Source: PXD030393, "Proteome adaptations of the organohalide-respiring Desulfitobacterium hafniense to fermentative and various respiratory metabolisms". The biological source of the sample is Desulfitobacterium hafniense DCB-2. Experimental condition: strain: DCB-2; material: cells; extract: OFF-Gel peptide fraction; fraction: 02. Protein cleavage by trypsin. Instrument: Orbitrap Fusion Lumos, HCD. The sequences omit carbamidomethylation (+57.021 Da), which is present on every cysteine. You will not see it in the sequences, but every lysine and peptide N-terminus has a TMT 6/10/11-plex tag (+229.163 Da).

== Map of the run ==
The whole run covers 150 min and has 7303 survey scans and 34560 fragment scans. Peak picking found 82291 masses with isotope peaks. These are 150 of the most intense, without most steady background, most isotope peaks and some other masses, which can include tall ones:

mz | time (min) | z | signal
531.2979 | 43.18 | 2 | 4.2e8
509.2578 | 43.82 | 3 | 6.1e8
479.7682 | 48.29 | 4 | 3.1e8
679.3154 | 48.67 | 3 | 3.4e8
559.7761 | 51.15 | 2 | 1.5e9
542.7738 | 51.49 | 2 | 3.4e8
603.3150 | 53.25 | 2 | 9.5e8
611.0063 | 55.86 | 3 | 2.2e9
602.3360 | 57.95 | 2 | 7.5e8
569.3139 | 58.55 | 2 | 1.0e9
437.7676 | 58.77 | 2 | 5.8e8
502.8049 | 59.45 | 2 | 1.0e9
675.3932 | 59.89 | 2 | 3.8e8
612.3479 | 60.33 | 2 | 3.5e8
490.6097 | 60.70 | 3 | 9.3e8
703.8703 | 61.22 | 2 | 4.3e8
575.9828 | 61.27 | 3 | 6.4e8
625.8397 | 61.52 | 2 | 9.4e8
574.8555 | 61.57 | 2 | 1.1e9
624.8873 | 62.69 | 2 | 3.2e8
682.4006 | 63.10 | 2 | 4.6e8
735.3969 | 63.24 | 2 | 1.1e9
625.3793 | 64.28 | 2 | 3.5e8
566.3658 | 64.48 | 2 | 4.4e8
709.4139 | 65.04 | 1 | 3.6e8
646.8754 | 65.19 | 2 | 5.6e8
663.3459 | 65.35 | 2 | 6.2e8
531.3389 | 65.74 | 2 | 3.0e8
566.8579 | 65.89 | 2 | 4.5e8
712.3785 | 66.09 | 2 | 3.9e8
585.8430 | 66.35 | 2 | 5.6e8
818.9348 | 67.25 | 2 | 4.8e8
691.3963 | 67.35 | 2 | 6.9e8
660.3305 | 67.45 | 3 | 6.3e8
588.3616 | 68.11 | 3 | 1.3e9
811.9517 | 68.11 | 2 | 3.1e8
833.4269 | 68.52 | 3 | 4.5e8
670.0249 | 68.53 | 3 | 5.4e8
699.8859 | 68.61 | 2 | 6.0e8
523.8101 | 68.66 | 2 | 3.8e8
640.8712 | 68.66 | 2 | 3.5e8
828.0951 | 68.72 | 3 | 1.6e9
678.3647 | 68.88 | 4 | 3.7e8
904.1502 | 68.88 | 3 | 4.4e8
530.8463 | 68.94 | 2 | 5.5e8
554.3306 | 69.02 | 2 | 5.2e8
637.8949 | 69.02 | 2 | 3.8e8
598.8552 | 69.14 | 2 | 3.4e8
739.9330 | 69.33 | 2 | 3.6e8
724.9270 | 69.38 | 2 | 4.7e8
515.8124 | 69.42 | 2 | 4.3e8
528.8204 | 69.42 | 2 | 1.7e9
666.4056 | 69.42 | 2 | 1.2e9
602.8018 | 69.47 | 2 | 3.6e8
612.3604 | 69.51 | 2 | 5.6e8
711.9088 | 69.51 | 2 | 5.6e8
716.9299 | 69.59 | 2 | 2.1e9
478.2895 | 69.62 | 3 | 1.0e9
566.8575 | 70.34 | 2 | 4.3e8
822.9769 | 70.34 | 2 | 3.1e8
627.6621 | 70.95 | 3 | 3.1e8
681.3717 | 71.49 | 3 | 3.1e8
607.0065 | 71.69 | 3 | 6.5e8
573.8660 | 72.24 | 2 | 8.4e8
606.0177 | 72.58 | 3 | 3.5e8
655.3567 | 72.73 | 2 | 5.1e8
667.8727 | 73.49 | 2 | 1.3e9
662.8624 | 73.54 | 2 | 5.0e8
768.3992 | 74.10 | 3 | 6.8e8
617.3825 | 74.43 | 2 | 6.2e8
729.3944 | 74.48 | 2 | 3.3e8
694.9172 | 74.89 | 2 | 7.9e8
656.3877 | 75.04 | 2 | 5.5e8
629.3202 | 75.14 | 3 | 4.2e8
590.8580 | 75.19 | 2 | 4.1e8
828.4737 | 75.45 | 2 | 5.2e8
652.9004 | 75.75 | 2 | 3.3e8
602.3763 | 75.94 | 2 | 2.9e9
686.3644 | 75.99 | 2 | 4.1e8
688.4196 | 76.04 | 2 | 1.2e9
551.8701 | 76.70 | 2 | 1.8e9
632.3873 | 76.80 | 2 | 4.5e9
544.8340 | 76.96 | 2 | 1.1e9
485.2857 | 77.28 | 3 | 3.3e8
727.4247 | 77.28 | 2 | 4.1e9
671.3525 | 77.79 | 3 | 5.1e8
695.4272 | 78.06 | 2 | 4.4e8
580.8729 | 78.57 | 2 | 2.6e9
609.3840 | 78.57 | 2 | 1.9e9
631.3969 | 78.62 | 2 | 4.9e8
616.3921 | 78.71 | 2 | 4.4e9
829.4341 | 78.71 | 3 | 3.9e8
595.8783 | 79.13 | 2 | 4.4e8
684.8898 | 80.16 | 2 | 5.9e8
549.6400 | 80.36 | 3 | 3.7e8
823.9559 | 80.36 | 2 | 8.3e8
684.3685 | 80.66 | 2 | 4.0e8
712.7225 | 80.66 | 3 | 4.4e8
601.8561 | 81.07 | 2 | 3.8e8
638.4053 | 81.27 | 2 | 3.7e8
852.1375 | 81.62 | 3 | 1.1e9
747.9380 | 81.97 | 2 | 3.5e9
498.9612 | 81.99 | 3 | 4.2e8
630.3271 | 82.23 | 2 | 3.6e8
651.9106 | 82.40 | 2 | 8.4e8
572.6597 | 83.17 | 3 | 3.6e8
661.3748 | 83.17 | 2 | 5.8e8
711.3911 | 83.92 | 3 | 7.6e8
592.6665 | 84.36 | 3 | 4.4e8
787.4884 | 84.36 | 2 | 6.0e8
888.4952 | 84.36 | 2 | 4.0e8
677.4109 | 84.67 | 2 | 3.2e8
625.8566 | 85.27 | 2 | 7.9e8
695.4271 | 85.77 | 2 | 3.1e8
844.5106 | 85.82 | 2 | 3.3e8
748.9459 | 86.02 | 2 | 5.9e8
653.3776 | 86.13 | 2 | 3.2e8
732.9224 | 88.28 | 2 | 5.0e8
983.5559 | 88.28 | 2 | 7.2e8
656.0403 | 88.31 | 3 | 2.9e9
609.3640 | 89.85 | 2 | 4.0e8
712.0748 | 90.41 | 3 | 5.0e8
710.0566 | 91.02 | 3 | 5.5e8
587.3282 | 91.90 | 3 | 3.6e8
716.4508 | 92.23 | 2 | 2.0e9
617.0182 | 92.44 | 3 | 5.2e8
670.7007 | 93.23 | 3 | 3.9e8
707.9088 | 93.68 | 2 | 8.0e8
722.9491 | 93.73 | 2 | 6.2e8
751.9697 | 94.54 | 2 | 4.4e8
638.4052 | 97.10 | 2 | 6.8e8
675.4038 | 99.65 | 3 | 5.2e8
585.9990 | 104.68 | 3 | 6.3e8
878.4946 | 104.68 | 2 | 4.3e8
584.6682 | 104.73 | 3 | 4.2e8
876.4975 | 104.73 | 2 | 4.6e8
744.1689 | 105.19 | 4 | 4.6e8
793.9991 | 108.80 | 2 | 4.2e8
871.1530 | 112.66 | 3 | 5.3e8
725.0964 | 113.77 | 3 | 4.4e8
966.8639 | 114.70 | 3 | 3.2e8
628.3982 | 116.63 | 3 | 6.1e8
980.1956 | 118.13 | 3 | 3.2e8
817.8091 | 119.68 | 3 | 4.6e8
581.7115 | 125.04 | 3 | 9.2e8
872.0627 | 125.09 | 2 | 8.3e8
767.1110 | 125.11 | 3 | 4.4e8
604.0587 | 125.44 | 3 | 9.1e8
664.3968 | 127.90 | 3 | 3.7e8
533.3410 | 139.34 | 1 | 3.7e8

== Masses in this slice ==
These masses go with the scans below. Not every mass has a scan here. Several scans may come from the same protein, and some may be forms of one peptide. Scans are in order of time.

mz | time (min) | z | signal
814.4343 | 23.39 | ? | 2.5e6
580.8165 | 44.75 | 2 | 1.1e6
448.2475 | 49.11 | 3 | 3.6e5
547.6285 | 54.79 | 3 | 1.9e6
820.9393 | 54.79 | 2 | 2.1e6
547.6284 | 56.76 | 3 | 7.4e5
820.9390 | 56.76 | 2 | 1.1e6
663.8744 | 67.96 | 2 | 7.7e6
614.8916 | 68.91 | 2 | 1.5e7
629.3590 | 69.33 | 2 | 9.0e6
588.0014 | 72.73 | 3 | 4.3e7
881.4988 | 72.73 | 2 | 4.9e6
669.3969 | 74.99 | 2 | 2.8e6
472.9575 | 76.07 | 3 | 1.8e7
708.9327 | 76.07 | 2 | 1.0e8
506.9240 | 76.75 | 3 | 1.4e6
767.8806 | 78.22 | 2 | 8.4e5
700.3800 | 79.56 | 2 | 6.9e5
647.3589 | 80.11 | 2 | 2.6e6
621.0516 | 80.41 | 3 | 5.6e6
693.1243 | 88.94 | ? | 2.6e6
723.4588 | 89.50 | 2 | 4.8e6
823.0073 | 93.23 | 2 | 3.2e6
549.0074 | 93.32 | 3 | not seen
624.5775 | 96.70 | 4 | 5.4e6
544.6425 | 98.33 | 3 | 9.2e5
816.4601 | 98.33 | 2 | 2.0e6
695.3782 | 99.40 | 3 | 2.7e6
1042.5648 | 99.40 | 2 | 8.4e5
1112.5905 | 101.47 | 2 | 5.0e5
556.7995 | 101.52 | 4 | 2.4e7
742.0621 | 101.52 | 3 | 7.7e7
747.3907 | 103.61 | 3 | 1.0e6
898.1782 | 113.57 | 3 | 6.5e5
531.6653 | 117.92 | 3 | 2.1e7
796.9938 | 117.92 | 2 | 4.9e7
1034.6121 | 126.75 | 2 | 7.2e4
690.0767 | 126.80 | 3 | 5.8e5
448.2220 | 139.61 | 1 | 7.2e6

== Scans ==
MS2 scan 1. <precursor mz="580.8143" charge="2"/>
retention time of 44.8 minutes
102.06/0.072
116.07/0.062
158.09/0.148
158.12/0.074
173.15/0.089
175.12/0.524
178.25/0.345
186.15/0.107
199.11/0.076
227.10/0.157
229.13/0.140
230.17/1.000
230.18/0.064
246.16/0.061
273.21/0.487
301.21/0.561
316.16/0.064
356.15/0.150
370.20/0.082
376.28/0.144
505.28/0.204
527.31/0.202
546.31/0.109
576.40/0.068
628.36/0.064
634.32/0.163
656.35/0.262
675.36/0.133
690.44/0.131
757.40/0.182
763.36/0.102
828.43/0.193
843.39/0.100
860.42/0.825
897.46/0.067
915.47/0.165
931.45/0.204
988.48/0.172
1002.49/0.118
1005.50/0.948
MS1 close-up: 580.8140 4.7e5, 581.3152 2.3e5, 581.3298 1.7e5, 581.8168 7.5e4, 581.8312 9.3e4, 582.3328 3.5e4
Marked peaks: y1 at 175.12 | y2 at 246.16 | y5 at 505.28 | y6 at 634.32 | y7 at 763.36 | y8 at 860.42 | b1 at 301.21 | b3 at 527.31 | b4 at 656.35 | b5 at 757.40 | b6 at 828.43 | b7 at 915.47 | y1-NH3 at 158.09 | y2-NH3 at 229.13 | y3-NH3 at 316.16 | y8-NH3 at 843.39 | b7-H2O at 897.46 | a1 at 273.21 | a4 at 628.36 | int. PE-CO at 199.11 | int. PE at 227.10 | int. PEE at 356.15 | Imm-E at 102.06 | intact tag at 230.17
Sequence: APEETASAR
Match confidence: confident
Source protein: Preprotein translocase subunit SecA (Dhaf_4853, B8G0B2)

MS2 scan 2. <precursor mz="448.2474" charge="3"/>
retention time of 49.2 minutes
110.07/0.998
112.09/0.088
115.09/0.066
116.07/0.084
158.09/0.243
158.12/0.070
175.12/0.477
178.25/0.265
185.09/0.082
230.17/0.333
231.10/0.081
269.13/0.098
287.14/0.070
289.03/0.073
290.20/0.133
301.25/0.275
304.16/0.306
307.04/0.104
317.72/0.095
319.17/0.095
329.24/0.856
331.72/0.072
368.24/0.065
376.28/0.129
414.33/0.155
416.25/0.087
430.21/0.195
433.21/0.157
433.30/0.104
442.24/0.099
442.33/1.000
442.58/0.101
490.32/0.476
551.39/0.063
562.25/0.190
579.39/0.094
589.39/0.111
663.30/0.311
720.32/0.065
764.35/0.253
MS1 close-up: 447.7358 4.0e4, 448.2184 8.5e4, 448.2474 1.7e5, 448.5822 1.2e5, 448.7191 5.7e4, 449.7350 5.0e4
Marked peaks: y1 at 175.12 | y2 at 304.16 | y3 at 433.21 | y4 at 562.25 | y5 at 663.30 | y6 at 764.35 | b1 at 329.24 | b2 at 442.33 | b3 at 579.39 | b3++ at 290.20 | y1-NH3 at 158.09 | y2-NH3 at 287.14 | b4-H2O++ at 331.72 | a1 at 301.25 | a2 at 414.33 | a3 at 551.39 | parent-H2O+++ at 442.24 | int. TE at 231.10 | Imm-H at 110.07 | Imm-R-NH3 at 112.09 | intact tag at 230.17 | parent-H2O+++ iso1 at 442.58
Sequence: VIHTTEEER
Match confidence: confident
Source protein: ABC transporter related (Dhaf_4261, B8FUJ6)

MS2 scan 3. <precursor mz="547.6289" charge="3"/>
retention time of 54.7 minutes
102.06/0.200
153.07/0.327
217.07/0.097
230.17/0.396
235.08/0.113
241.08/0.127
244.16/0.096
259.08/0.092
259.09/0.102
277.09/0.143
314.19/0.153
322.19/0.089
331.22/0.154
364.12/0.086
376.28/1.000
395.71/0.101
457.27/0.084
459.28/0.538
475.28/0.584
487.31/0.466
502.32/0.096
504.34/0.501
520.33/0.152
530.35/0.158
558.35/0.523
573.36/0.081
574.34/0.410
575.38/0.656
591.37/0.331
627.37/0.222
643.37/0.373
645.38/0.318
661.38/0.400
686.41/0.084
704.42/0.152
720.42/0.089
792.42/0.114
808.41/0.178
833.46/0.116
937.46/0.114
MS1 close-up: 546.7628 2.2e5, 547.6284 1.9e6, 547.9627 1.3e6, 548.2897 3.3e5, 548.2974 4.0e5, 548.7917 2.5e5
Marked peaks: y1 at 376.28 | y2 at 504.34 | y3 at 575.38 | y4 at 704.42 | y5 at 833.46 | b1 at 331.22 | b2 at 459.28 | b3 at 558.35 | b4 at 645.38 | b5 at 808.41 | b6 at 937.46 | y2-NH3 at 487.31 | y2-NH3++ at 244.16 | y4-H2O at 686.41 | b4-H2O at 627.37 | a3 at 530.35 | int. EE-H2O at 241.08 | int. EE at 259.09 | Imm-E at 102.06 | intact tag at 230.17
Sequence: TQVSM[Dioxidation]EEAQK
Match confidence: probable
Source protein: Transcription termination/antitermination protein NusA (nusA, B8FR09)

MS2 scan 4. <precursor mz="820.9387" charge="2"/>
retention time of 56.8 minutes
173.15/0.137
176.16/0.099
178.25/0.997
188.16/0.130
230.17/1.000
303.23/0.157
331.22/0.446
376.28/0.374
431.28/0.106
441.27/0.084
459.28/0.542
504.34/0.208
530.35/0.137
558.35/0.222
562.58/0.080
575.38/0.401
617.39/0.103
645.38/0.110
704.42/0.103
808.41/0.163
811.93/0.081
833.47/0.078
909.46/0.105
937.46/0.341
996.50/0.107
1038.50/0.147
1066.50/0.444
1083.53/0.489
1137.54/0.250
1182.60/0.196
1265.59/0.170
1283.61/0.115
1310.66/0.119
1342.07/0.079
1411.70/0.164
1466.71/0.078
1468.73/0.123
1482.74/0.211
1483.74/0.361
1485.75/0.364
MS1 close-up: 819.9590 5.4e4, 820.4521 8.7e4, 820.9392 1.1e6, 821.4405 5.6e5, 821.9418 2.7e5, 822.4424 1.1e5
The same neutral mass as scan 3, at another charge, but 2 min later. Shared peaks include scan 3's b4, b5, b6, y1, y2, y3, y4 and y5.
Marked peaks: y1 at 376.28 | y2 at 504.34 | y3 at 575.38 | y4 at 704.42 | y5 at 833.47 | y6 at 996.50 | y7 at 1083.53 | y8 at 1182.60 | y9 at 1310.66 | b1 at 331.22 | b2 at 459.28 | b3 at 558.35 | b4 at 645.38 | b5 at 808.41 | b6 at 937.46 | b7 at 1066.50 | b8 at 1137.54 | b9 at 1265.59 | b2-H2O at 441.27 | a1 at 303.23 | a2 at 431.28 | a3 at 530.35 | a4 at 617.39 | a6 at 909.46 | a7 at 1038.50 | parent-H2O++ at 811.93 | intact tag at 230.17
Sequence: TQVSM[Dioxidation]EEAQK
Match confidence: probable
Source protein: Transcription termination/antitermination protein NusA (nusA, B8FR09)

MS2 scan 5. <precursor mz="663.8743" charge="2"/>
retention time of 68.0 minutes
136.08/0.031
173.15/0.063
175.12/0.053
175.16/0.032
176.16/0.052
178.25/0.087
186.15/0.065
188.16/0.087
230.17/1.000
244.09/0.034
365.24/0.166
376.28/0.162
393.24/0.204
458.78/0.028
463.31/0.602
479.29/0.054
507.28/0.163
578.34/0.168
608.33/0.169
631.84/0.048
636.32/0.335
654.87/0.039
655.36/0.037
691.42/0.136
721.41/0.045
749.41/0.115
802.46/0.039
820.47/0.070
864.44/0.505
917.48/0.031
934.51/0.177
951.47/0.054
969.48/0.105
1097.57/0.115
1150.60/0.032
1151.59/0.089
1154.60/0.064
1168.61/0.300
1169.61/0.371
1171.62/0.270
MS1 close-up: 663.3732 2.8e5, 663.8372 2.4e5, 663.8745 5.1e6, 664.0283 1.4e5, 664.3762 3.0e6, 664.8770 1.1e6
Marked peaks: y1 at 376.28 | y2 at 463.31 | y3 at 578.34 | y4 at 691.42 | y5 at 820.47 | y6 at 934.51 | b1 at 393.24 | b2 at 507.28 | b3 at 636.32 | b4 at 749.41 | b5 at 864.44 | b6 at 951.47 | y5-H2O at 802.46 | y6-NH3 at 917.48 | a1 at 365.24 | a2 at 479.29 | a3 at 608.33 | a4 at 721.41 | parent-H2O++ at 654.87 | parent-NH3++ at 655.36 | int. NE at 244.09 | Imm-Y at 136.08 | intact tag at 230.17
Sequence: YNELDSK
Match confidence: confident
Source protein: Cell shape-determining protein MreC (Dhaf_4350, B8FVF3)

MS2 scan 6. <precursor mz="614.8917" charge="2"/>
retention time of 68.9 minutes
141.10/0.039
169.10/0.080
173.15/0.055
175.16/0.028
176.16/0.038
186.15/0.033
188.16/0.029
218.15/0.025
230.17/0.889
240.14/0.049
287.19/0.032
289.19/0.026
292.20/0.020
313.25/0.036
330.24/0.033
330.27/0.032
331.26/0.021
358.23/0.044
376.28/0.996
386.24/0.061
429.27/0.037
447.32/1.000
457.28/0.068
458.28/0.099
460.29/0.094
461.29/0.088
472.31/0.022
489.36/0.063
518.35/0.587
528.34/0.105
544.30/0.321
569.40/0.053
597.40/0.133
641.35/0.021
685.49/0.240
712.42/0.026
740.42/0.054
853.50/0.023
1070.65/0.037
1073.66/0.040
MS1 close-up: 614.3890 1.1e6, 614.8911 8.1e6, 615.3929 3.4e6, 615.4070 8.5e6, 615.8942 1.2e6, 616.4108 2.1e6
Marked peaks: y1 at 376.28 | y2 at 489.36 | y4 at 685.49 | b1 at 287.19 | b2 at 358.23 | b3 at 429.27 | b4 at 544.30 | b5 at 641.35 | b6 at 740.42 | b7 at 853.50 | a2 at 330.24 | a6 at 712.42 | intact tag at 230.17
Sequence: GAADPVIK
Match confidence: confident
Source protein: Peptide-binding protein (Dhaf_0254, B8G0Q3)

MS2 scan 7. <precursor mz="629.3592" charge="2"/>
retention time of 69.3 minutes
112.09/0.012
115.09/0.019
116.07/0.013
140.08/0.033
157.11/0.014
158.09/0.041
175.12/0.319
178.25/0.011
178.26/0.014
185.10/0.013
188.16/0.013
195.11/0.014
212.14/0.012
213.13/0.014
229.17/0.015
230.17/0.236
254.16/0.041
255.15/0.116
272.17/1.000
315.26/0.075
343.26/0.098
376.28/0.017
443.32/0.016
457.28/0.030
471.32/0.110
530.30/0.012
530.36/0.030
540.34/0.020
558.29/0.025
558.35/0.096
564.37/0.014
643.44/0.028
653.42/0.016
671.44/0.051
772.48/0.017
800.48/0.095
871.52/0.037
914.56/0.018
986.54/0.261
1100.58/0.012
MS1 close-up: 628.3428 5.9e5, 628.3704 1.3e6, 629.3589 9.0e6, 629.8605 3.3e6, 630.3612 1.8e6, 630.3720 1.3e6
Marked peaks: y1 at 175.12 | y2 at 272.17 | b1 at 343.26 | b2 at 471.32 | b3 at 558.35 | b4 at 671.44 | b5 at 800.48 | b6 at 871.52 | b7 at 986.54 | y1-H2O at 157.11 | y1-NH3 at 158.09 | y2-H2O at 254.16 | y2-NH3 at 255.15 | b3-H2O at 540.34 | b4-H2O at 653.42 | a1 at 315.26 | a2 at 443.32 | a3 at 530.36 | a4 at 643.44 | a5 at 772.48 | Imm-R-NH3 at 112.09 | intact tag at 230.17
Sequence: IQSIEADPR
Match confidence: confident
Source protein: Radical SAM domain protein (Dhaf_4341, B8FUS6)

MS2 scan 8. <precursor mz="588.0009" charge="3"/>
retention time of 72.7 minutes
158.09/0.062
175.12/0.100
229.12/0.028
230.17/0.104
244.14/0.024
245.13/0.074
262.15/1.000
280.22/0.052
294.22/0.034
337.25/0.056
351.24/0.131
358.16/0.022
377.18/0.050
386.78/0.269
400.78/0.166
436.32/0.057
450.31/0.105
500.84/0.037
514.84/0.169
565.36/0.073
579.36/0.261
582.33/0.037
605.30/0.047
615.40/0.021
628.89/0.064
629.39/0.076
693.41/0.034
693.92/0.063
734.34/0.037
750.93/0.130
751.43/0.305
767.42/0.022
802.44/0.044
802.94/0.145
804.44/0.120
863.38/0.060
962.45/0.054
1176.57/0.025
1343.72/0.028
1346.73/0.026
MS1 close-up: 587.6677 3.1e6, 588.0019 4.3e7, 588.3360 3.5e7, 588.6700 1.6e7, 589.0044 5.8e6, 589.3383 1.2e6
Marked peaks: y1 at 175.12 | y2 at 262.15 | y3 at 377.18 | y5 at 605.30 | y6 at 734.34 | y7 at 863.38 | y8 at 962.45 | b1++ at 294.22 | b2++ at 351.24 | b3++ at 400.78 | b4++ at 450.31 | b5++ at 514.84 | b6++ at 579.36 | b7++ at 628.89 | b8++ at 693.41 | b9++ at 750.93 | y1-NH3 at 158.09 | y2-H2O at 244.14 | y2-NH3 at 245.13 | parent-NH3+++ at 582.33 | int. VE at 229.12 | int. VEE at 358.16 | intact tag at 230.17 | b7++ iso1 at 629.39
Sequence: KNVVEEVEDSR
Match confidence: confident
Source protein: Transcription termination/antitermination protein NusA (nusA, B8FR09)

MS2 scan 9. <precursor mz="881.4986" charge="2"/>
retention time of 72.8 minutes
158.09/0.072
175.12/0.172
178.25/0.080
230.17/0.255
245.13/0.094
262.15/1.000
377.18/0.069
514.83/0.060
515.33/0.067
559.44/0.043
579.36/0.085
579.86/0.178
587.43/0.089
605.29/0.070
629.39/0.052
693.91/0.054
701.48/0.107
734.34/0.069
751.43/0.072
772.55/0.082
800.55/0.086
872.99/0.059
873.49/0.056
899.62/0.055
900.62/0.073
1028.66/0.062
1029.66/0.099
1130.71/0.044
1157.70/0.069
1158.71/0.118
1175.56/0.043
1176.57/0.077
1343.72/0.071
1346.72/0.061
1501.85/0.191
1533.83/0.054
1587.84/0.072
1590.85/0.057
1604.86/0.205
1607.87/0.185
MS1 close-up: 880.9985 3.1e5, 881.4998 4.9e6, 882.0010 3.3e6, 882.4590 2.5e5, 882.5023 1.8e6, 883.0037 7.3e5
Same neutral mass as scan 8, in a different charge state and at about the same time. Shared peaks include that scan's b5++, b6++, y1, y2, y3, y5 and y6.
Marked peaks: y1 at 175.12 | y2 at 262.15 | y3 at 377.18 | y5 at 605.29 | y6 at 734.34 | y10 at 1175.56 | b1 at 587.43 | b2 at 701.48 | b3 at 800.55 | b4 at 899.62 | b5 at 1028.66 | b5++ at 514.83 | b6 at 1157.70 | b6++ at 579.36 | y1-NH3 at 158.09 | y2-NH3 at 245.13 | a1 at 559.44 | a3 at 772.55 | intact tag at 230.17 | b5++ iso1 at 515.33
Sequence: KNVVEEVEDSR
Match confidence: confident
Source protein: Transcription termination/antitermination protein NusA (nusA, B8FR09)

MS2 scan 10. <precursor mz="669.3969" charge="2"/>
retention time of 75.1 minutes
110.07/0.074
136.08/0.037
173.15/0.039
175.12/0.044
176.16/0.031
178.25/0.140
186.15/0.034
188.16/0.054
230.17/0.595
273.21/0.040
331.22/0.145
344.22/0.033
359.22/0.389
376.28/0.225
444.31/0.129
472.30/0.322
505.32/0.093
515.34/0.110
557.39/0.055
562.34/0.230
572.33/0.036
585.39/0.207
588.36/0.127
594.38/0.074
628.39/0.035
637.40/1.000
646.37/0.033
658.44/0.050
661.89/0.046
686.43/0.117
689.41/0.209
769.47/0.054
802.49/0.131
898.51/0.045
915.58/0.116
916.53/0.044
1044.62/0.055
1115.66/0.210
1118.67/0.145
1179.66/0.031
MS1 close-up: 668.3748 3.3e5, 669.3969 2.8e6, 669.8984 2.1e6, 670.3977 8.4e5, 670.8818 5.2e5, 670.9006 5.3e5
Marked peaks: y1 at 376.28 | y2 at 505.32 | b1 at 359.22 | b2 at 472.30 | b3 at 585.39 | b4 at 686.43 | y3-CH4SO at 588.36 | y4-CH4SO at 689.41 | y5-CH4SO at 802.49 | y6-CH4SO at 915.58 | b5-CH4SO at 769.47 | b6-CH4SO at 898.51 | a1 at 331.22 | a2 at 444.31 | a3 at 557.39 | a4 at 658.44 | parent-CH4SO++ at 637.40 | intact tag at 230.17
Sequence: ELLTM[Oxidation]EK
Match confidence: confident
Source protein: DNA polymerase III subunit alpha (Dhaf_2410, B8FTK4)

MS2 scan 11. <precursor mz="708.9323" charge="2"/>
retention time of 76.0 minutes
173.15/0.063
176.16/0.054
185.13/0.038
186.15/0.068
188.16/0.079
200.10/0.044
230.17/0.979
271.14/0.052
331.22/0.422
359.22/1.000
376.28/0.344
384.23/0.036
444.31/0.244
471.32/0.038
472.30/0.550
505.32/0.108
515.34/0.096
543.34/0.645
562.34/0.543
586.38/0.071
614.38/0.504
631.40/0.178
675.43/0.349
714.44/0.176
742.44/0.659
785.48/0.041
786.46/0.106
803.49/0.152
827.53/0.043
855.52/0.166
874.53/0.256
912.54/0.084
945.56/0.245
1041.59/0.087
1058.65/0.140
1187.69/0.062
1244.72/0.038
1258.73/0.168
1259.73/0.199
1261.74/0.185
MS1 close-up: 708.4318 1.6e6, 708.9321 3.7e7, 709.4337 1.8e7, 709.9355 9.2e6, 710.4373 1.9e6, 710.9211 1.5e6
Marked peaks: y1 at 376.28 | y2 at 505.32 | y3 at 562.34 | y4 at 675.43 | y5 at 803.49 | y6 at 874.53 | y7 at 945.56 | y8 at 1058.65 | b1 at 359.22 | b2 at 472.30 | b3 at 543.34 | b4 at 614.38 | b5 at 742.44 | b6 at 855.52 | b7 at 912.54 | b8 at 1041.59 | y5-H2O at 785.48 | y5-NH3 at 786.46 | a1 at 331.22 | a2 at 444.31 | a3 at 515.34 | a4 at 586.38 | a5 at 714.44 | a6 at 827.53 | int. IA at 185.13 | int. AQ at 200.10 | int. AAQ at 271.14 | int. IAAQ at 384.23 | intact tag at 230.17
Sequence: EIAAQIGEK
Match confidence: confident
Source protein: Peptide-binding protein (Dhaf_0254, B8G0Q3)

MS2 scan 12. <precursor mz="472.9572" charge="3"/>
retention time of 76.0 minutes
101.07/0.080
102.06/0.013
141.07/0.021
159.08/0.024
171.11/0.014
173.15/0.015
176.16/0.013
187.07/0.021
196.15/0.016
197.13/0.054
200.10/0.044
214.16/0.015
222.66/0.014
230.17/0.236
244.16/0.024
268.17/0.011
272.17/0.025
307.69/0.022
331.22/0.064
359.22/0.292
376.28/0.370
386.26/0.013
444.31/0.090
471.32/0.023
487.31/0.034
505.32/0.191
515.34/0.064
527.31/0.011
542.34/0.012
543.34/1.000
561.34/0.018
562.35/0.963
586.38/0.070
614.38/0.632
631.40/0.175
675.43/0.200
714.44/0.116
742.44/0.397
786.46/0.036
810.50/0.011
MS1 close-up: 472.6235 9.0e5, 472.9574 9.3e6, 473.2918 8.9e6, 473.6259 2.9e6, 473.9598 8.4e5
Same neutral mass as scan 11, at another charge and at about the same time. The peaks in common include that scan's b1, b3, b4, b5, y1, y2, y3 and y4.
Marked peaks: y1 at 376.28 | y2 at 505.32 | y3 at 562.35 | y4 at 675.43 | b1 at 359.22 | b3 at 543.34 | b4 at 614.38 | b5 at 742.44 | y2-H2O at 487.31 | y2-H2O++ at 244.16 | y5-NH3 at 786.46 | a1 at 331.22 | a2 at 444.31 | a3 at 515.34 | a4 at 586.38 | a5 at 714.44 | int. GE-CO at 159.08 | int. IG at 171.11 | int. GE at 187.07 | int. AQ at 200.10 | Imm-Q at 101.07 | Imm-E at 102.06 | intact tag at 230.17
Sequence: EIAAQIGEK
Match confidence: confident
Source protein: Peptide-binding protein (Dhaf_0254, B8G0Q3)

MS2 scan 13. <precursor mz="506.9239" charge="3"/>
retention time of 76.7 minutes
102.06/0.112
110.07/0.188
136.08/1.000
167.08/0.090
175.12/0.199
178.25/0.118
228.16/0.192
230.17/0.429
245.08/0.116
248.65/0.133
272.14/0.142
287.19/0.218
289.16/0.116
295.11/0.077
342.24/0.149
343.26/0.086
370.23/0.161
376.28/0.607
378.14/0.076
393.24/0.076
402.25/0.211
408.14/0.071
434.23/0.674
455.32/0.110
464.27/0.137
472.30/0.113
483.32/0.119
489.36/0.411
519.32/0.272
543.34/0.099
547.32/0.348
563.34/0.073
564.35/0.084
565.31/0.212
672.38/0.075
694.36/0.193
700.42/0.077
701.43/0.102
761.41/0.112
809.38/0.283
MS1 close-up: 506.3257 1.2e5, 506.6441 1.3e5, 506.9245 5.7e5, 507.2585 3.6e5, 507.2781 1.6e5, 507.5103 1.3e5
Marked peaks: y1 at 175.12 | y2 at 289.16 | y3 at 402.25 | y4 at 565.31 | y5 at 694.36 | y6 at 809.38 | b1 at 287.19 | b2 at 434.23 | b3 at 547.32 | y2-NH3 at 272.14 | b2-CH4SO at 370.23 | b3-CH4SO at 483.32 | b5-CH4SO at 761.41 | a3 at 519.32 | int. DE at 245.08 | int. YDE at 408.14 | Imm-E at 102.06 | Imm-Y at 136.08 | intact tag at 230.17
Sequence: GM[Oxidation]IYDEYINR
Match confidence: confident
Source protein: Transcription termination/antitermination protein NusA (nusA, B8FR09)

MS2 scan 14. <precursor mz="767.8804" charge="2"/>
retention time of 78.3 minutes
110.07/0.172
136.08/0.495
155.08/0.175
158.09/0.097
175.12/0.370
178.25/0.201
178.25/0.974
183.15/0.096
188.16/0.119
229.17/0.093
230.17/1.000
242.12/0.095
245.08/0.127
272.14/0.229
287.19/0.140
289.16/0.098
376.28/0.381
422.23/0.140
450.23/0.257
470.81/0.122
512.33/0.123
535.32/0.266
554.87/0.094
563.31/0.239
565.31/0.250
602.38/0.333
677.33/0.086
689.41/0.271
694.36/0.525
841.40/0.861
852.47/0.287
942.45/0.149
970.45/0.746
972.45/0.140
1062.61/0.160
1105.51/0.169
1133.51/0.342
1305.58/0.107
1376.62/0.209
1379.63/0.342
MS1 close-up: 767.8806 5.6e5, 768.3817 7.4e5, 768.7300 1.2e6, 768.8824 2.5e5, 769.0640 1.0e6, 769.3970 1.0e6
Relative to scan 13, this peptide measures about 16.00 Da heavier. Shared peaks include that scan's b1, y1, y2, y4 and y5. Shifted by that mass: that scan's b2 to 450.23, b3 to 563.31.
Marked peaks: y1 at 175.12 | y2 at 289.16 | y4 at 565.31 | y5 at 694.36 | y7 at 972.45 | b1 at 287.19 | b2 at 450.23 | b3 at 563.31 | b5 at 841.40 | b6 at 970.45 | b7 at 1133.51 | y1-NH3 at 158.09 | y2-NH3 at 272.14 | y5-NH3 at 677.33 | a2 at 422.23 | a3 at 535.32 | a6 at 942.45 | a7 at 1105.51 | int. DE at 245.08 | Imm-Y at 136.08 | intact tag at 230.17
Sequence: GM[Dioxidation]IYDEYINR
Match confidence: probable
Source protein: Transcription termination/antitermination protein NusA (nusA, B8FR09)

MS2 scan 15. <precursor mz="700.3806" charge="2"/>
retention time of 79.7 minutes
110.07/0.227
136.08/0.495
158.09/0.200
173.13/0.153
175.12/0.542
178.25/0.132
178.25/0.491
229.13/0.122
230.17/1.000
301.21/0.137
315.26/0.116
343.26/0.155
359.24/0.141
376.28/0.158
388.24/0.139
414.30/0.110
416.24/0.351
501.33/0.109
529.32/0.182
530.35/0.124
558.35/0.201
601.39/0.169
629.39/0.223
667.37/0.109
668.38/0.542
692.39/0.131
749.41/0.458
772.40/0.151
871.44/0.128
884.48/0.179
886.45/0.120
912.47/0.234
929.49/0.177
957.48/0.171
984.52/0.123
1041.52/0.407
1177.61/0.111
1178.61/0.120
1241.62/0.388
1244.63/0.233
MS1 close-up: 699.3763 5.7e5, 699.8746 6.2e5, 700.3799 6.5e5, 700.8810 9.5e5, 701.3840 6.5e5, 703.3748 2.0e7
Marked peaks: y1 at 175.12 | y3 at 359.24 | y7 at 871.44 | y8 at 984.52 | b2 at 416.24 | b3 at 529.32 | b4 at 692.39 | b5 at 749.41 | b6 at 912.47 | b7 at 1041.52 | y1-NH3 at 158.09 | y2-NH3 at 229.13 | a2 at 388.24 | a3 at 501.33 | a6 at 884.48 | Imm-Y at 136.08 | intact tag at 230.17
Sequence: GEIYGYEIAR
Match confidence: confident
Source protein: Transcriptional regulator, PadR-like family (Dhaf_2172, B8FSJ5)

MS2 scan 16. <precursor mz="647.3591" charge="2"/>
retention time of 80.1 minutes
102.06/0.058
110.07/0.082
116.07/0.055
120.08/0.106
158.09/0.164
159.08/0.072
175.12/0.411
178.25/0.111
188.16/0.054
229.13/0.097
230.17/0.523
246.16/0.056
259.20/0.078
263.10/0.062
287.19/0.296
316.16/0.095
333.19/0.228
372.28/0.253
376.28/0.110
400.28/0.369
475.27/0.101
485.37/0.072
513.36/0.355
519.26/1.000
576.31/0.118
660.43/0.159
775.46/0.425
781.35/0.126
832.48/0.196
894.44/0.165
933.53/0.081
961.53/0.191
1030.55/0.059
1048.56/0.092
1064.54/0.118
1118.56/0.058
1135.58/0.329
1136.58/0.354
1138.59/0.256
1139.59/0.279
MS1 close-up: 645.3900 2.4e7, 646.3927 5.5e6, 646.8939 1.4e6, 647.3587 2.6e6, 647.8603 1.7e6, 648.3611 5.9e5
Marked peaks: y1 at 175.12 | y2 at 246.16 | y3 at 333.19 | y5 at 519.26 | y7 at 781.35 | y8 at 894.44 | b1 at 287.19 | b2 at 400.28 | b3 at 513.36 | b4 at 660.43 | b5 at 775.46 | b6 at 832.48 | b7 at 961.53 | b8 at 1048.56 | y1-NH3 at 158.09 | y2-NH3 at 229.13 | y3-NH3 at 316.16 | b8-H2O at 1030.55 | a1 at 259.20 | a2 at 372.28 | a3 at 485.37 | a7 at 933.53 | int. SA at 159.08 | int. FD at 263.10 | Imm-E at 102.06 | Imm-F at 120.08 | intact tag at 230.17
Sequence: GIIFDGESAR
Match confidence: probable

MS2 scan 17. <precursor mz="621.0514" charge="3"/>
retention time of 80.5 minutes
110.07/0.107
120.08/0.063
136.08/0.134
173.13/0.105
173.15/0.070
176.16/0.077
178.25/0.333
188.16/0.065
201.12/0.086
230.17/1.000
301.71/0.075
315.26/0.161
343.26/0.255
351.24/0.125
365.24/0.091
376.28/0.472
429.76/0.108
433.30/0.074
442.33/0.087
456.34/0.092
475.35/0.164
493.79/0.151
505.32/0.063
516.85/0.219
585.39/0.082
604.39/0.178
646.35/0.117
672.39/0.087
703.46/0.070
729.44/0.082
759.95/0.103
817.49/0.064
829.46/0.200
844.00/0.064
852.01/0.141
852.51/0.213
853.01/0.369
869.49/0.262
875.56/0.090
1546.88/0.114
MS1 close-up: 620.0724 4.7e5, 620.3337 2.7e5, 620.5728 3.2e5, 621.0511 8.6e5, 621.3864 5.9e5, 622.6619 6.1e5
Marked peaks: y1 at 376.28 | y5++ at 516.85 | y9++ at 759.95 | b1 at 343.26 | b2 at 456.34 | b3 at 585.39 | b5 at 829.46 | a1 at 315.26 | intact tag at 230.17
Sequence: LLEEDGEIKK
Match confidence: confident
Source protein: DNA polymerase III subunit alpha (Dhaf_2410, B8FTK4)

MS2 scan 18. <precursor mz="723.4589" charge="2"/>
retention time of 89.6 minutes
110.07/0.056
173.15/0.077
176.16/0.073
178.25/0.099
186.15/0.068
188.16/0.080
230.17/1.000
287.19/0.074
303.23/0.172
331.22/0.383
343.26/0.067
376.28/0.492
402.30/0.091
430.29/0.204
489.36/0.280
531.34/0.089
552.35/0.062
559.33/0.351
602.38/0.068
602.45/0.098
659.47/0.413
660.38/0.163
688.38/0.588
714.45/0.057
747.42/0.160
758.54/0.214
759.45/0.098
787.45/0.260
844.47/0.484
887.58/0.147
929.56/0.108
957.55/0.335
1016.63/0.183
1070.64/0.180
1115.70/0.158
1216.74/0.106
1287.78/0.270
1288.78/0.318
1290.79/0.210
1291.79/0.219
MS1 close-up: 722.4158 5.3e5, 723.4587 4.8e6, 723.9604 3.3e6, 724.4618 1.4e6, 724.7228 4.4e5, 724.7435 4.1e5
Marked peaks: y1 at 376.28 | y2 at 489.36 | y3 at 602.45 | y4 at 659.47 | y5 at 758.54 | y6 at 887.58 | y7 at 1016.63 | y8 at 1115.70 | b1 at 331.22 | b2 at 430.29 | b3 at 559.33 | b4 at 688.38 | b5 at 787.45 | b6 at 844.47 | b7 at 957.55 | b8 at 1070.64 | a1 at 303.23 | a2 at 402.30 | a3 at 531.34 | a4 at 660.38 | a5 at 759.45 | a7 at 929.56 | parent-H2O++ at 714.45 | intact tag at 230.17
Sequence: TVEEVGLLK
Match confidence: confident
Source protein: DNA polymerase III subunit alpha (Dhaf_2410, B8FTK4)

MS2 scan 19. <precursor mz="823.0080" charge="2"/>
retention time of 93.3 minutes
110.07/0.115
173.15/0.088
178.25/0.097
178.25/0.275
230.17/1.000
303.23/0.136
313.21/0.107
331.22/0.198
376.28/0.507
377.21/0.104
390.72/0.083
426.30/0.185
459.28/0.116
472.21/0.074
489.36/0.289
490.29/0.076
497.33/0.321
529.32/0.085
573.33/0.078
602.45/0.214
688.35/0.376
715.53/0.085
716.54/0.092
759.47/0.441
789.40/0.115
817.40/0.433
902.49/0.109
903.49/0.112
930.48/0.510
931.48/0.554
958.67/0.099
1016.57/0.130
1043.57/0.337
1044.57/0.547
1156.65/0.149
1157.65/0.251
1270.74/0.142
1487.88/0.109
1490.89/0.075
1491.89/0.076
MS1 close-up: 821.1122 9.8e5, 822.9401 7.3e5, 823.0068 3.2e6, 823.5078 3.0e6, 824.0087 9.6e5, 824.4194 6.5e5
Marked peaks: y1 at 376.28 | y2 at 489.36 | y3 at 602.45 | y4 at 715.53 | b1 at 331.22 | b2 at 459.28 | b3 at 573.33 | b4 at 688.35 | b5 at 817.40 | b6 at 930.48 | b7 at 1043.57 | b8 at 1156.65 | a1 at 303.23 | a5 at 789.40 | a6 at 902.49 | int. NDEL at 472.21 | intact tag at 230.17 | a6 iso1 at 903.49 | b6 iso1 at 931.48
Sequence: TQNDELIIIK
Match confidence: confident
Source protein: Uncharacterized protein (Dhaf_0982, B8FYF5)

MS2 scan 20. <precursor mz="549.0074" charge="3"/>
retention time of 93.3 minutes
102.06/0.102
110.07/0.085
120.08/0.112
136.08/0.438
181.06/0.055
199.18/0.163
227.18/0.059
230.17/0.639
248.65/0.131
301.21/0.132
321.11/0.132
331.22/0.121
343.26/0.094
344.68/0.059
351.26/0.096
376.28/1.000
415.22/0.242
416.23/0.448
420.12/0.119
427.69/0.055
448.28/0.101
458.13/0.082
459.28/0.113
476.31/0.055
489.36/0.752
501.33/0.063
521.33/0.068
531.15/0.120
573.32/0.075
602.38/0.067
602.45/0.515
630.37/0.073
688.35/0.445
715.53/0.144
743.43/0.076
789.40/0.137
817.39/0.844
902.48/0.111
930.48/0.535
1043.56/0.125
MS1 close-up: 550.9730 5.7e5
Same neutral mass as scan 19, in a different charge state and at about the same time. Shared peaks include that scan's b4, b5, b6, b7, y1, y2, y3 and y4.
Marked peaks: y1 at 376.28 | y2 at 489.36 | y3 at 602.45 | y4 at 715.53 | b1 at 331.22 | b2 at 459.28 | b3 at 573.32 | b4 at 688.35 | b5 at 817.39 | b6 at 930.48 | b7 at 1043.56 | a5 at 789.40 | a6 at 902.48 | int. LI-CO at 199.18 | int. LI at 227.18 | Imm-E at 102.06 | intact tag at 230.17
Sequence: TQNDELIIIK
Match confidence: confident
Source protein: Uncharacterized protein (Dhaf_0982, B8FYF5)

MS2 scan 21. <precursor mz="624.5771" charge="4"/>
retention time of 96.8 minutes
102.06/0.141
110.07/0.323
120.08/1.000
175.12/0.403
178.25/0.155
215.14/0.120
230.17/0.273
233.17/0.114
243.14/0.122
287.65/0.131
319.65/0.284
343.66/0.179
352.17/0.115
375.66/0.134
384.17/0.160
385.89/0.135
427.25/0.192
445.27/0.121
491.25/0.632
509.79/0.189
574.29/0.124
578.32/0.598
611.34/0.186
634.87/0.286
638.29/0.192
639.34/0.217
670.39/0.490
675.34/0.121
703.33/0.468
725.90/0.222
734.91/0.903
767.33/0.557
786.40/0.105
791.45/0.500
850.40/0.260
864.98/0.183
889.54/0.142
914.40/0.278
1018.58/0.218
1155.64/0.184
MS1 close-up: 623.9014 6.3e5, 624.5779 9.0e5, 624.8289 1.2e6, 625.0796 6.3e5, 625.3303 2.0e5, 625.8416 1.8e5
Marked peaks: y1 at 175.12 | y5 at 889.54 | y5++ at 445.27 | y6 at 1018.58 | y6++ at 509.79 | y7 at 1155.64 | y7++ at 578.32 | y7+++ at 385.89 | y8++ at 634.87 | y9++ at 670.39 | y10++ at 734.91 | y11++ at 791.45 | y12++ at 864.98 | b2 at 491.25 | b3 at 638.29 | b4 at 767.33 | b5 at 914.40 | y10-H2O++ at 725.90 | b2-CH4SO at 427.25 | b3-CH4SO at 574.29 | b4-CH4SO at 703.33 | b5-CH4SO at 850.40 | int. IE-CO at 215.14 | int. IE at 243.14 | Imm-E at 102.06 | Imm-H at 110.07 | Imm-F at 120.08 | intact tag at 230.17
Sequence: M[Oxidation]NM[Oxidation]EFIEALHELEKDR
Match confidence: confident
Source protein: Transcription termination/antitermination protein NusA (nusA, B8FR09)

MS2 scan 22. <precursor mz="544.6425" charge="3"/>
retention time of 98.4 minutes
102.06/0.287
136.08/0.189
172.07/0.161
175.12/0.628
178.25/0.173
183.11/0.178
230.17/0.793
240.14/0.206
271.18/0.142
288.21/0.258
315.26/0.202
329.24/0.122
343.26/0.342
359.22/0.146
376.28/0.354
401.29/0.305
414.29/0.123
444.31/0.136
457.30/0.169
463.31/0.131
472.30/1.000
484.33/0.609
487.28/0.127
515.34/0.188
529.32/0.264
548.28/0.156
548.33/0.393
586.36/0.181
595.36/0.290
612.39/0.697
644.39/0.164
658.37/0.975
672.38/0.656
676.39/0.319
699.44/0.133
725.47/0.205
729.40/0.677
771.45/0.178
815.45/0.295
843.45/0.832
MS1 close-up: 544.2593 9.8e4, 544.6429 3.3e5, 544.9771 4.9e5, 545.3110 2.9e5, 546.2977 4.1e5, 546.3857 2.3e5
Marked peaks: y1 at 175.12 | y2 at 288.21 | y3 at 401.29 | y4 at 548.33 | y5 at 676.39 | b1 at 343.26 | b2 at 472.30 | b4 at 672.38 | b5 at 729.40 | b6 at 843.45 | y2-NH3 at 271.18 | y4-CH4SO at 484.33 | y5-CH4SO at 612.39 | y6-CH4SO at 725.47 | a1 at 315.26 | a2 at 444.31 | a3 at 515.34 | a4 at 644.39 | a6 at 815.45 | int. GN at 172.07 | Imm-E at 102.06 | intact tag at 230.17
Sequence: LEAEGNLQM[Oxidation]LLR
Match confidence: confident
Source protein: Cell shape-determining protein MreC (Dhaf_4350, B8FVF3)

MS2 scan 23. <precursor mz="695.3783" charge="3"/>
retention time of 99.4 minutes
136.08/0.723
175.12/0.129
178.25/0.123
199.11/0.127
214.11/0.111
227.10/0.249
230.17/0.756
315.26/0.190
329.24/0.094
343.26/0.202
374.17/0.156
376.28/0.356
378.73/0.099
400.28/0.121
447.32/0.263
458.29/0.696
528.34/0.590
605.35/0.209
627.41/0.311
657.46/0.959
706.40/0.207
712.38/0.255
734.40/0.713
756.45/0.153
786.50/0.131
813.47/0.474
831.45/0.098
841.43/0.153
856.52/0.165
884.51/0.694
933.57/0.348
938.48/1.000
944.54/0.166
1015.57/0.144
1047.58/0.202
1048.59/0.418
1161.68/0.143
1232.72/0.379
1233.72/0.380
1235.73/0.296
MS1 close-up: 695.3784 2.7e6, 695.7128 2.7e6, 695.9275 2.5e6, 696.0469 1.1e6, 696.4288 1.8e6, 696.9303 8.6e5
Marked peaks: y1 at 175.12 | y5 at 712.38 | y6 at 841.43 | y7 at 938.48 | b1 at 329.24 | b2 at 400.28 | b3 at 528.34 | b4 at 627.41 | b5 at 756.45 | b6 at 813.47 | b7 at 884.51 | b8 at 1047.58 | a7 at 856.52 | int. PEF at 374.17 | Imm-Y at 136.08 | intact tag at 230.17
Sequence: VAQVEGAYVPEFYQVR
Match confidence: confident
Source protein: Radical SAM domain protein (Dhaf_4341, B8FUS6)

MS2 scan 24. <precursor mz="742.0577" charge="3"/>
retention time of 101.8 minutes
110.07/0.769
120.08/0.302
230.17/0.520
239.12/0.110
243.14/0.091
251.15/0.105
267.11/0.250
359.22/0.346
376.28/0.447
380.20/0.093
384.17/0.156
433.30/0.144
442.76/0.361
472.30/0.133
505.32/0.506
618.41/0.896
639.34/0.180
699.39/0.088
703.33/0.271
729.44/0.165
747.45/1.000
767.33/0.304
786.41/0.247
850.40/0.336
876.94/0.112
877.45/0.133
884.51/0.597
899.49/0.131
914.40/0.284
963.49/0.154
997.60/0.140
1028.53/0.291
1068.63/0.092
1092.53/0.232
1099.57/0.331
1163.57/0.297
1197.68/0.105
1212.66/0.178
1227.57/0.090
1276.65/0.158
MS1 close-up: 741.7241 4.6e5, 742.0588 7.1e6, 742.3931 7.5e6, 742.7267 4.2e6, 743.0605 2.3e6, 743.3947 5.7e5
Against scan 21, this peptide measures about 271.13 Da lighter. Recurring here: that scan's b4 and b5. Shifted by that mass, divided by the ion's charge: scan 21's y5 to 618.41 (y3 here), y6 to 747.45 (y4 here), y7 to 884.51 (y5 here), y7++ to 442.76 (y5++ here).
Marked peaks: y1 at 376.28 | y2 at 505.32 | y3 at 618.41 | y4 at 747.45 | y5 at 884.51 | y5++ at 442.76 | y6 at 997.60 | y7 at 1068.63 | y8 at 1197.68 | b4 at 767.33 | b5 at 914.40 | b8 at 1227.57 | y4-H2O at 729.44 | b4-CH4SO at 703.33 | b5-CH4SO at 850.40 | b6-CH4SO at 963.49 | b7-CH4SO at 1092.53 | b8-CH4SO at 1163.57 | b9-CH4SO at 1276.65 | int. HE-CO at 239.12 | int. IE at 243.14 | int. LH at 251.15 | int. HE at 267.11 | int. LHE at 380.20 | Imm-H at 110.07 | Imm-F at 120.08 | intact tag at 230.17
Sequence: M[Oxidation]NM[Oxidation]EFIEALHELEK
Match confidence: confident
Source protein: Transcription termination/antitermination protein NusA (nusA, B8FR09)

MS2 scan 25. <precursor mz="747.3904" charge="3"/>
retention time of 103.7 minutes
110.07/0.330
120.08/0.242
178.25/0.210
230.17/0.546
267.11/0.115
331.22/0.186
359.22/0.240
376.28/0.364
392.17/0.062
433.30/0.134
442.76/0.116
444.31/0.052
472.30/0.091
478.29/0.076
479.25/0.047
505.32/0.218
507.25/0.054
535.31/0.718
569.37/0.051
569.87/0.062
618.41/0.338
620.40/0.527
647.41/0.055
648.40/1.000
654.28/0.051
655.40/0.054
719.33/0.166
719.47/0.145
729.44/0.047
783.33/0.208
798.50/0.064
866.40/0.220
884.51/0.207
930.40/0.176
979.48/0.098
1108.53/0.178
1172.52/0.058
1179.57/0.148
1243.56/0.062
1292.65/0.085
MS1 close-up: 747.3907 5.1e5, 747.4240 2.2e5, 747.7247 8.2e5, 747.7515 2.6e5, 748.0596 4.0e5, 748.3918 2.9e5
Against scan 24, this peptide measures about 16.00 Da heavier. Recurring here: that scan's y1, y2, y3, y5 and y5++. Moved by the same mass: that scan's b4 to 783.33, b5 to 930.40, b8 to 1243.56.
Marked peaks: y1 at 376.28 | y2 at 505.32 | y3 at 618.41 | y5 at 884.51 | y5++ at 442.76 | b2 at 507.25 | b3 at 654.28 | b4 at 783.33 | b5 at 930.40 | b7 at 1172.52 | b8 at 1243.56 | y4-H2O at 729.44 | b4-CH4SO at 719.33 | b5-CH4SO at 866.40 | b6-CH4SO at 979.48 | b7-CH4SO at 1108.53 | b8-CH4SO at 1179.57 | b9-CH4SO at 1292.65 | a2 at 479.25 | Imm-H at 110.07 | Imm-F at 120.08 | intact tag at 230.17
Sequence: M[Dioxidation]NM[Oxidation]EFIEALHELEK
Match confidence: probable
Source protein: Transcription termination/antitermination protein NusA (nusA, B8FR09)

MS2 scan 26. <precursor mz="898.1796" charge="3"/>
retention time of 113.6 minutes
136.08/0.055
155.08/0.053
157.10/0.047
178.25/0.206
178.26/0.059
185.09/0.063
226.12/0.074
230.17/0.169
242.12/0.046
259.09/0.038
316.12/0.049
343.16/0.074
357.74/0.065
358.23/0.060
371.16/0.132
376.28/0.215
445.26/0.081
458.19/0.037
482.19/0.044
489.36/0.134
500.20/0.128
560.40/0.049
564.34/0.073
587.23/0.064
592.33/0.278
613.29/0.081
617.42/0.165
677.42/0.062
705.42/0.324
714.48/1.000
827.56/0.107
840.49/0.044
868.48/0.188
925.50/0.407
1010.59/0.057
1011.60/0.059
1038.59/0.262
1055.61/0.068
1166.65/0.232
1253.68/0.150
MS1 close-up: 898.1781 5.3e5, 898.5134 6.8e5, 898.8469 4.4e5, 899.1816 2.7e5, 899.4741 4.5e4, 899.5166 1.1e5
Marked peaks: y1 at 376.28 | y2 at 489.36 | y3 at 560.40 | y4 at 617.42 | y5 at 714.48 | y5++ at 357.74 | y6 at 827.56 | b1 at 358.23 | b2 at 445.26 | b3 at 592.33 | b4 at 705.42 | b5 at 868.48 | b6 at 925.50 | b7 at 1038.59 | b8 at 1166.65 | b9 at 1253.68 | a3 at 564.34 | a4 at 677.42 | a5 at 840.49 | a7 at 1010.59 | int. PG at 155.08 | int. SP-CO at 157.10 | int. SP at 185.09 | int. PGA at 226.12 | int. PSG at 242.12 | int. EE at 259.09 | int. GEE at 316.12 | int. PSGE at 371.16 | int. PSGEE at 500.20 | int. PSGEEI at 613.29 | Imm-Y at 136.08 | intact tag at 230.17 | a7 iso1 at 1011.60
Sequence: QSFIYGLQSPSGEEIIPGALK
Match confidence: confident
Source protein: DNA polymerase III subunit alpha (Dhaf_2410, B8FTK4)

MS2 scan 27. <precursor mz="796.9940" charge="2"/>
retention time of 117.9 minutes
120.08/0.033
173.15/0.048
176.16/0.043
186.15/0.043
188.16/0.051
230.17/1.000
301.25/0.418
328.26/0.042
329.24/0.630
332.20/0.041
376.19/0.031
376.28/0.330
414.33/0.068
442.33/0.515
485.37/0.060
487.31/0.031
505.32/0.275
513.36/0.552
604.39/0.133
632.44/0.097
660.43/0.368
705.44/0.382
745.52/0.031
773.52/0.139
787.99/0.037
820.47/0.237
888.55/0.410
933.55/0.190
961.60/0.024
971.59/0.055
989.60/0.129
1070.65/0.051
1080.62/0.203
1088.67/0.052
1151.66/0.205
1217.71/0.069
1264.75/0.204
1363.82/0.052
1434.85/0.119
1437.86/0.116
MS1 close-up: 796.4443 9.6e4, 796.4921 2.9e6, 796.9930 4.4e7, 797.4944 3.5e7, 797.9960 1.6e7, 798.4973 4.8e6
Marked peaks: y1 at 376.28 | y2 at 505.32 | y3 at 604.39 | y4 at 705.44 | y5 at 820.47 | y6 at 933.55 | y7 at 1080.62 | y8 at 1151.66 | y9 at 1264.75 | b1 at 329.24 | b2 at 442.33 | b3 at 513.36 | b4 at 660.43 | b5 at 773.52 | b6 at 888.55 | b7 at 989.60 | b8 at 1088.67 | b9 at 1217.71 | y2-H2O at 487.31 | b7-H2O at 971.59 | b8-H2O at 1070.65 | a1 at 301.25 | a2 at 414.33 | a3 at 485.37 | a4 at 632.44 | a5 at 745.52 | a7 at 961.60 | parent-H2O++ at 787.99 | int. LAF at 332.20 | int. FLD at 376.19 | Imm-F at 120.08 | intact tag at 230.17
Sequence: VLAFLDTVEK
Match confidence: confident
Source protein: Peptide-binding protein (Dhaf_0254, B8G0Q3)

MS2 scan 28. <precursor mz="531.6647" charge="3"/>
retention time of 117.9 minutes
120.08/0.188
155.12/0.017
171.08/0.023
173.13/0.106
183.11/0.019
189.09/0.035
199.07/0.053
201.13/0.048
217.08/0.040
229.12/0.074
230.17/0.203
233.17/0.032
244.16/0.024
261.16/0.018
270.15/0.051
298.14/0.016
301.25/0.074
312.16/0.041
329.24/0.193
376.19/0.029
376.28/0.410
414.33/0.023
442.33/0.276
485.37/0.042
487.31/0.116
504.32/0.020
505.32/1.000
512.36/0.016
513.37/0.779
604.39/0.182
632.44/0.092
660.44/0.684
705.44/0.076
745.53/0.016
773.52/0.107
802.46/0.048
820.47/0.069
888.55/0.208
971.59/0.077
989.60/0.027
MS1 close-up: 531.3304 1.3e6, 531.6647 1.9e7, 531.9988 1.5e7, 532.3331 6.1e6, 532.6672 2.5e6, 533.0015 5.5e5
Same neutral mass as scan 27, in a different charge state and at about the same time. The peaks in common include that scan's b5, b6, b7, y1, y2, y3, y4 and y5.
Marked peaks: y1 at 376.28 | y2 at 505.32 | y3 at 604.39 | y4 at 705.44 | y5 at 820.47 | b1 at 329.24 | b2 at 442.33 | b3 at 513.37 | b4 at 660.44 | b5 at 773.52 | b6 at 888.55 | b7 at 989.60 | y2-H2O at 487.31 | y2-H2O++ at 244.16 | y5-H2O at 802.46 | b7-H2O at 971.59 | a1 at 301.25 | a2 at 414.33 | a3 at 485.37 | a4 at 632.44 | a5 at 745.53 | int. TV-CO at 173.13 | int. TV-H2O at 183.11 | int. DT-CO at 189.09 | int. DT-H2O at 199.07 | int. TV at 201.13 | int. DT at 217.08 | int. LD at 229.12 | int. FL-CO at 233.17 | int. FL at 261.16 | int. FLD at 376.19 | Imm-F at 120.08 | intact tag at 230.17
Sequence: VLAFLDTVEK
Match confidence: confident
Source protein: Peptide-binding protein (Dhaf_0254, B8G0Q3)

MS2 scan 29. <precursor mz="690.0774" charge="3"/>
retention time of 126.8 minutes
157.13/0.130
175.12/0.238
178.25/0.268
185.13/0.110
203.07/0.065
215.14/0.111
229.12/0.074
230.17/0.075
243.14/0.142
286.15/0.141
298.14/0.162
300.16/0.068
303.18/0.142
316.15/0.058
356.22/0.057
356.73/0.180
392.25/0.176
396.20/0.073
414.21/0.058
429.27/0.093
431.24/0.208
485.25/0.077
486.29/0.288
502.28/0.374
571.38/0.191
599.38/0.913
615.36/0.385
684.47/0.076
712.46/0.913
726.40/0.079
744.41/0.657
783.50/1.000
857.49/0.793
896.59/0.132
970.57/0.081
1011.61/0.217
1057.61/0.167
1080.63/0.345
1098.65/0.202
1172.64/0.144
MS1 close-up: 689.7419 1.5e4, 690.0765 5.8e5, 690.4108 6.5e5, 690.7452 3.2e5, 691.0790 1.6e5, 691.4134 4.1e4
Marked peaks: y1 at 175.12 | y2 at 303.18 | y3 at 431.24 | y4 at 502.28 | y5 at 615.36 | y6 at 744.41 | y7 at 857.49 | y8 at 970.57 | y9 at 1057.61 | y10 at 1172.64 | b2 at 429.27 | b3 at 486.29 | b4 at 599.38 | b5 at 712.46 | b6 at 783.50 | b7 at 896.59 | b8 at 1011.61 | b9 at 1098.65 | y2-NH3 at 286.15 | y3-NH3 at 414.21 | y4-NH3 at 485.25 | y6-H2O at 726.40 | b9-H2O at 1080.63 | a4 at 571.38 | a5 at 684.47 | int. LA-CO at 157.13 | int. LA at 185.13 | int. DS at 203.07 | int. LE-CO at 215.14 | int. LD at 229.12 | int. LE at 243.14 | int. LDS-H2O at 298.14 | int. ALD at 300.16 | int. LDS at 316.15 | int. ILE at 356.22 | intact tag at 230.17
Sequence: AQGLLALDSILEIAQQR
Match confidence: confident
Source protein: DNA polymerase III subunit alpha (Dhaf_2410, B8FTK4)

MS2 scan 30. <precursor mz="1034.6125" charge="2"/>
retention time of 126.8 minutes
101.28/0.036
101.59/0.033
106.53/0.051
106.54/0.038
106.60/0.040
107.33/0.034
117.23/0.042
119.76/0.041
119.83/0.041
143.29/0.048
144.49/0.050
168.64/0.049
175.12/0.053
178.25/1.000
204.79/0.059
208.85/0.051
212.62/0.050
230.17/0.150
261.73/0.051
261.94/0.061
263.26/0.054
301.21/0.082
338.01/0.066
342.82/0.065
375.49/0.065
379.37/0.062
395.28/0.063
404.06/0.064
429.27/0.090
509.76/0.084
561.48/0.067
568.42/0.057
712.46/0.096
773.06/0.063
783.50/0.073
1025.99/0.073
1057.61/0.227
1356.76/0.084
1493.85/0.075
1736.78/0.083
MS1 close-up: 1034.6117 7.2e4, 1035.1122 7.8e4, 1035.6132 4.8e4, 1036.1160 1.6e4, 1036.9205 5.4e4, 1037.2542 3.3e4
Same neutral mass as scan 29, at another charge and at about the same time. Recurring here: scan 29's b2, b5, b6, y1 and y9.
Marked peaks: y1 at 175.12 | y9 at 1057.61 | y12 at 1356.76 | b1 at 301.21 | b2 at 429.27 | b5 at 712.46 | b6 at 783.50 | intact tag at 230.17
Sequence: AQGLLALDSILEIAQQR
Match confidence: probable
Source protein: DNA polymerase III subunit alpha (Dhaf_2410, B8FTK4)

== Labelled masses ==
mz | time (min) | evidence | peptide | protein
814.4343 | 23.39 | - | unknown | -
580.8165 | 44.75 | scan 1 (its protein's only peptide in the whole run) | APEETASAR | Preprotein translocase subunit SecA (B8G0B2) (rests on one peptide)
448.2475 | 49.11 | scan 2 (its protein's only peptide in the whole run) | VIHTTEEER | ABC transporter related (B8FUJ6) (rests on one peptide)
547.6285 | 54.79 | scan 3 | TQVSM[Dioxidation]EEAQK | nusA
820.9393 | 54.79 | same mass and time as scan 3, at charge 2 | TQVSM[Dioxidation]EEAQK | nusA
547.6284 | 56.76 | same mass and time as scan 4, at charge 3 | TQVSM[Dioxidation]EEAQK | nusA
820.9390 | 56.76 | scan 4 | TQVSM[Dioxidation]EEAQK | nusA
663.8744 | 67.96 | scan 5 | YNELDSK | Cell shape-determining protein MreC (B8FVF3)
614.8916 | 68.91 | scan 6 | GAADPVIK | Peptide-binding protein (B8G0Q3)
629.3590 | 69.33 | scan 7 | IQSIEADPR | Radical SAM domain protein (B8FUS6)
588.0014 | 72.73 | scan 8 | KNVVEEVEDSR | nusA
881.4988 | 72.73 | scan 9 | KNVVEEVEDSR | nusA
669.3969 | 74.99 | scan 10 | ELLTM[Oxidation]EK | DNA polymerase III subunit alpha (B8FTK4)
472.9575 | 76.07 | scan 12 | EIAAQIGEK | Peptide-binding protein (B8G0Q3)
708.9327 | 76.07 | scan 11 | EIAAQIGEK | Peptide-binding protein (B8G0Q3)
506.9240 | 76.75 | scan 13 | GM[Oxidation]IYDEYINR | nusA
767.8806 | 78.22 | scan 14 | GM[Dioxidation]IYDEYINR | nusA
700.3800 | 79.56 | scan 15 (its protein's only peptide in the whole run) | GEIYGYEIAR | Transcriptional regulator, PadR-like family (B8FSJ5) (rests on one peptide)
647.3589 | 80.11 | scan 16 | GIIFDGESAR | -
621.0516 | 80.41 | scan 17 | LLEEDGEIKK | DNA polymerase III subunit alpha (B8FTK4)
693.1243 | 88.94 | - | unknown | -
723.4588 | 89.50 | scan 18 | TVEEVGLLK | DNA polymerase III subunit alpha (B8FTK4)
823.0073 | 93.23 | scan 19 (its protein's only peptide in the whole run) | TQNDELIIIK | Uncharacterized protein (B8FYF5) (rests on one peptide)
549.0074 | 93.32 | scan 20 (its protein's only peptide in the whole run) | TQNDELIIIK | Uncharacterized protein (B8FYF5) (rests on one peptide)
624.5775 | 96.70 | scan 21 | M[Oxidation]NM[Oxidation]EFIEALHELEKDR | nusA
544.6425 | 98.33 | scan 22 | LEAEGNLQM[Oxidation]LLR | Cell shape-determining protein MreC (B8FVF3)
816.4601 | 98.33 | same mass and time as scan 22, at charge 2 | LEAEGNLQM[Oxidation]LLR | Cell shape-determining protein MreC (B8FVF3)
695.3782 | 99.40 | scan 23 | VAQVEGAYVPEFYQVR | Radical SAM domain protein (B8FUS6)
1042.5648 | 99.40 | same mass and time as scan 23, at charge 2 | VAQVEGAYVPEFYQVR | Radical SAM domain protein (B8FUS6)
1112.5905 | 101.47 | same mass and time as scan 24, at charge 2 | M[Oxidation]NM[Oxidation]EFIEALHELEK | nusA
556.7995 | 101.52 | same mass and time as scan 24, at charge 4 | M[Oxidation]NM[Oxidation]EFIEALHELEK | nusA
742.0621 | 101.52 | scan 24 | M[Oxidation]NM[Oxidation]EFIEALHELEK | nusA
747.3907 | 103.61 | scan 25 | M[Dioxidation]NM[Oxidation]EFIEALHELEK | nusA
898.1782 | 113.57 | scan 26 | QSFIYGLQSPSGEEIIPGALK | DNA polymerase III subunit alpha (B8FTK4)
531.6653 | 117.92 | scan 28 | VLAFLDTVEK | Peptide-binding protein (B8G0Q3)
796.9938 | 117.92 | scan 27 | VLAFLDTVEK | Peptide-binding protein (B8G0Q3)
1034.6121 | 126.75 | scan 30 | AQGLLALDSILEIAQQR | DNA polymerase III subunit alpha (B8FTK4)
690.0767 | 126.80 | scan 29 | AQGLLALDSILEIAQQR | DNA polymerase III subunit alpha (B8FTK4)
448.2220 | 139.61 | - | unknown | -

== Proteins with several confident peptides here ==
- Scans 3, 4, 8, 9, 13, 14, 21, 24 and 25: 5 peptides of Transcription termination/antitermination protein NusA (nusA, B8FR09). These scans cover residues 1-16, 62-82 and 124-133 of its 493 residues.
- Scans 5 and 22: 2 peptides of Cell shape-determining protein MreC (Dhaf_4350, B8FVF3). These scans cover residues 104-110 and 211-222 of its 288 residues.
- Scans 6, 11, 12, 27 and 28: 3 peptides of Peptide-binding protein (Dhaf_0254, B8G0Q3). These scans cover residues 4-11, 14-23 and 28-36 of its 73 residues.
- Scans 7 and 23: 2 peptides of Radical SAM domain protein (Dhaf_4341, B8FUS6). These scans cover residues 202-217 and 224-232 of its 618 residues.
- Scans 10, 17, 18, 26, 29 and 30: 5 peptides of DNA polymerase III subunit alpha (Dhaf_2410, B8FTK4). These scans cover residues 479-488, 540-548, 708-728, 888-904 and 938-944 of its 1190 residues.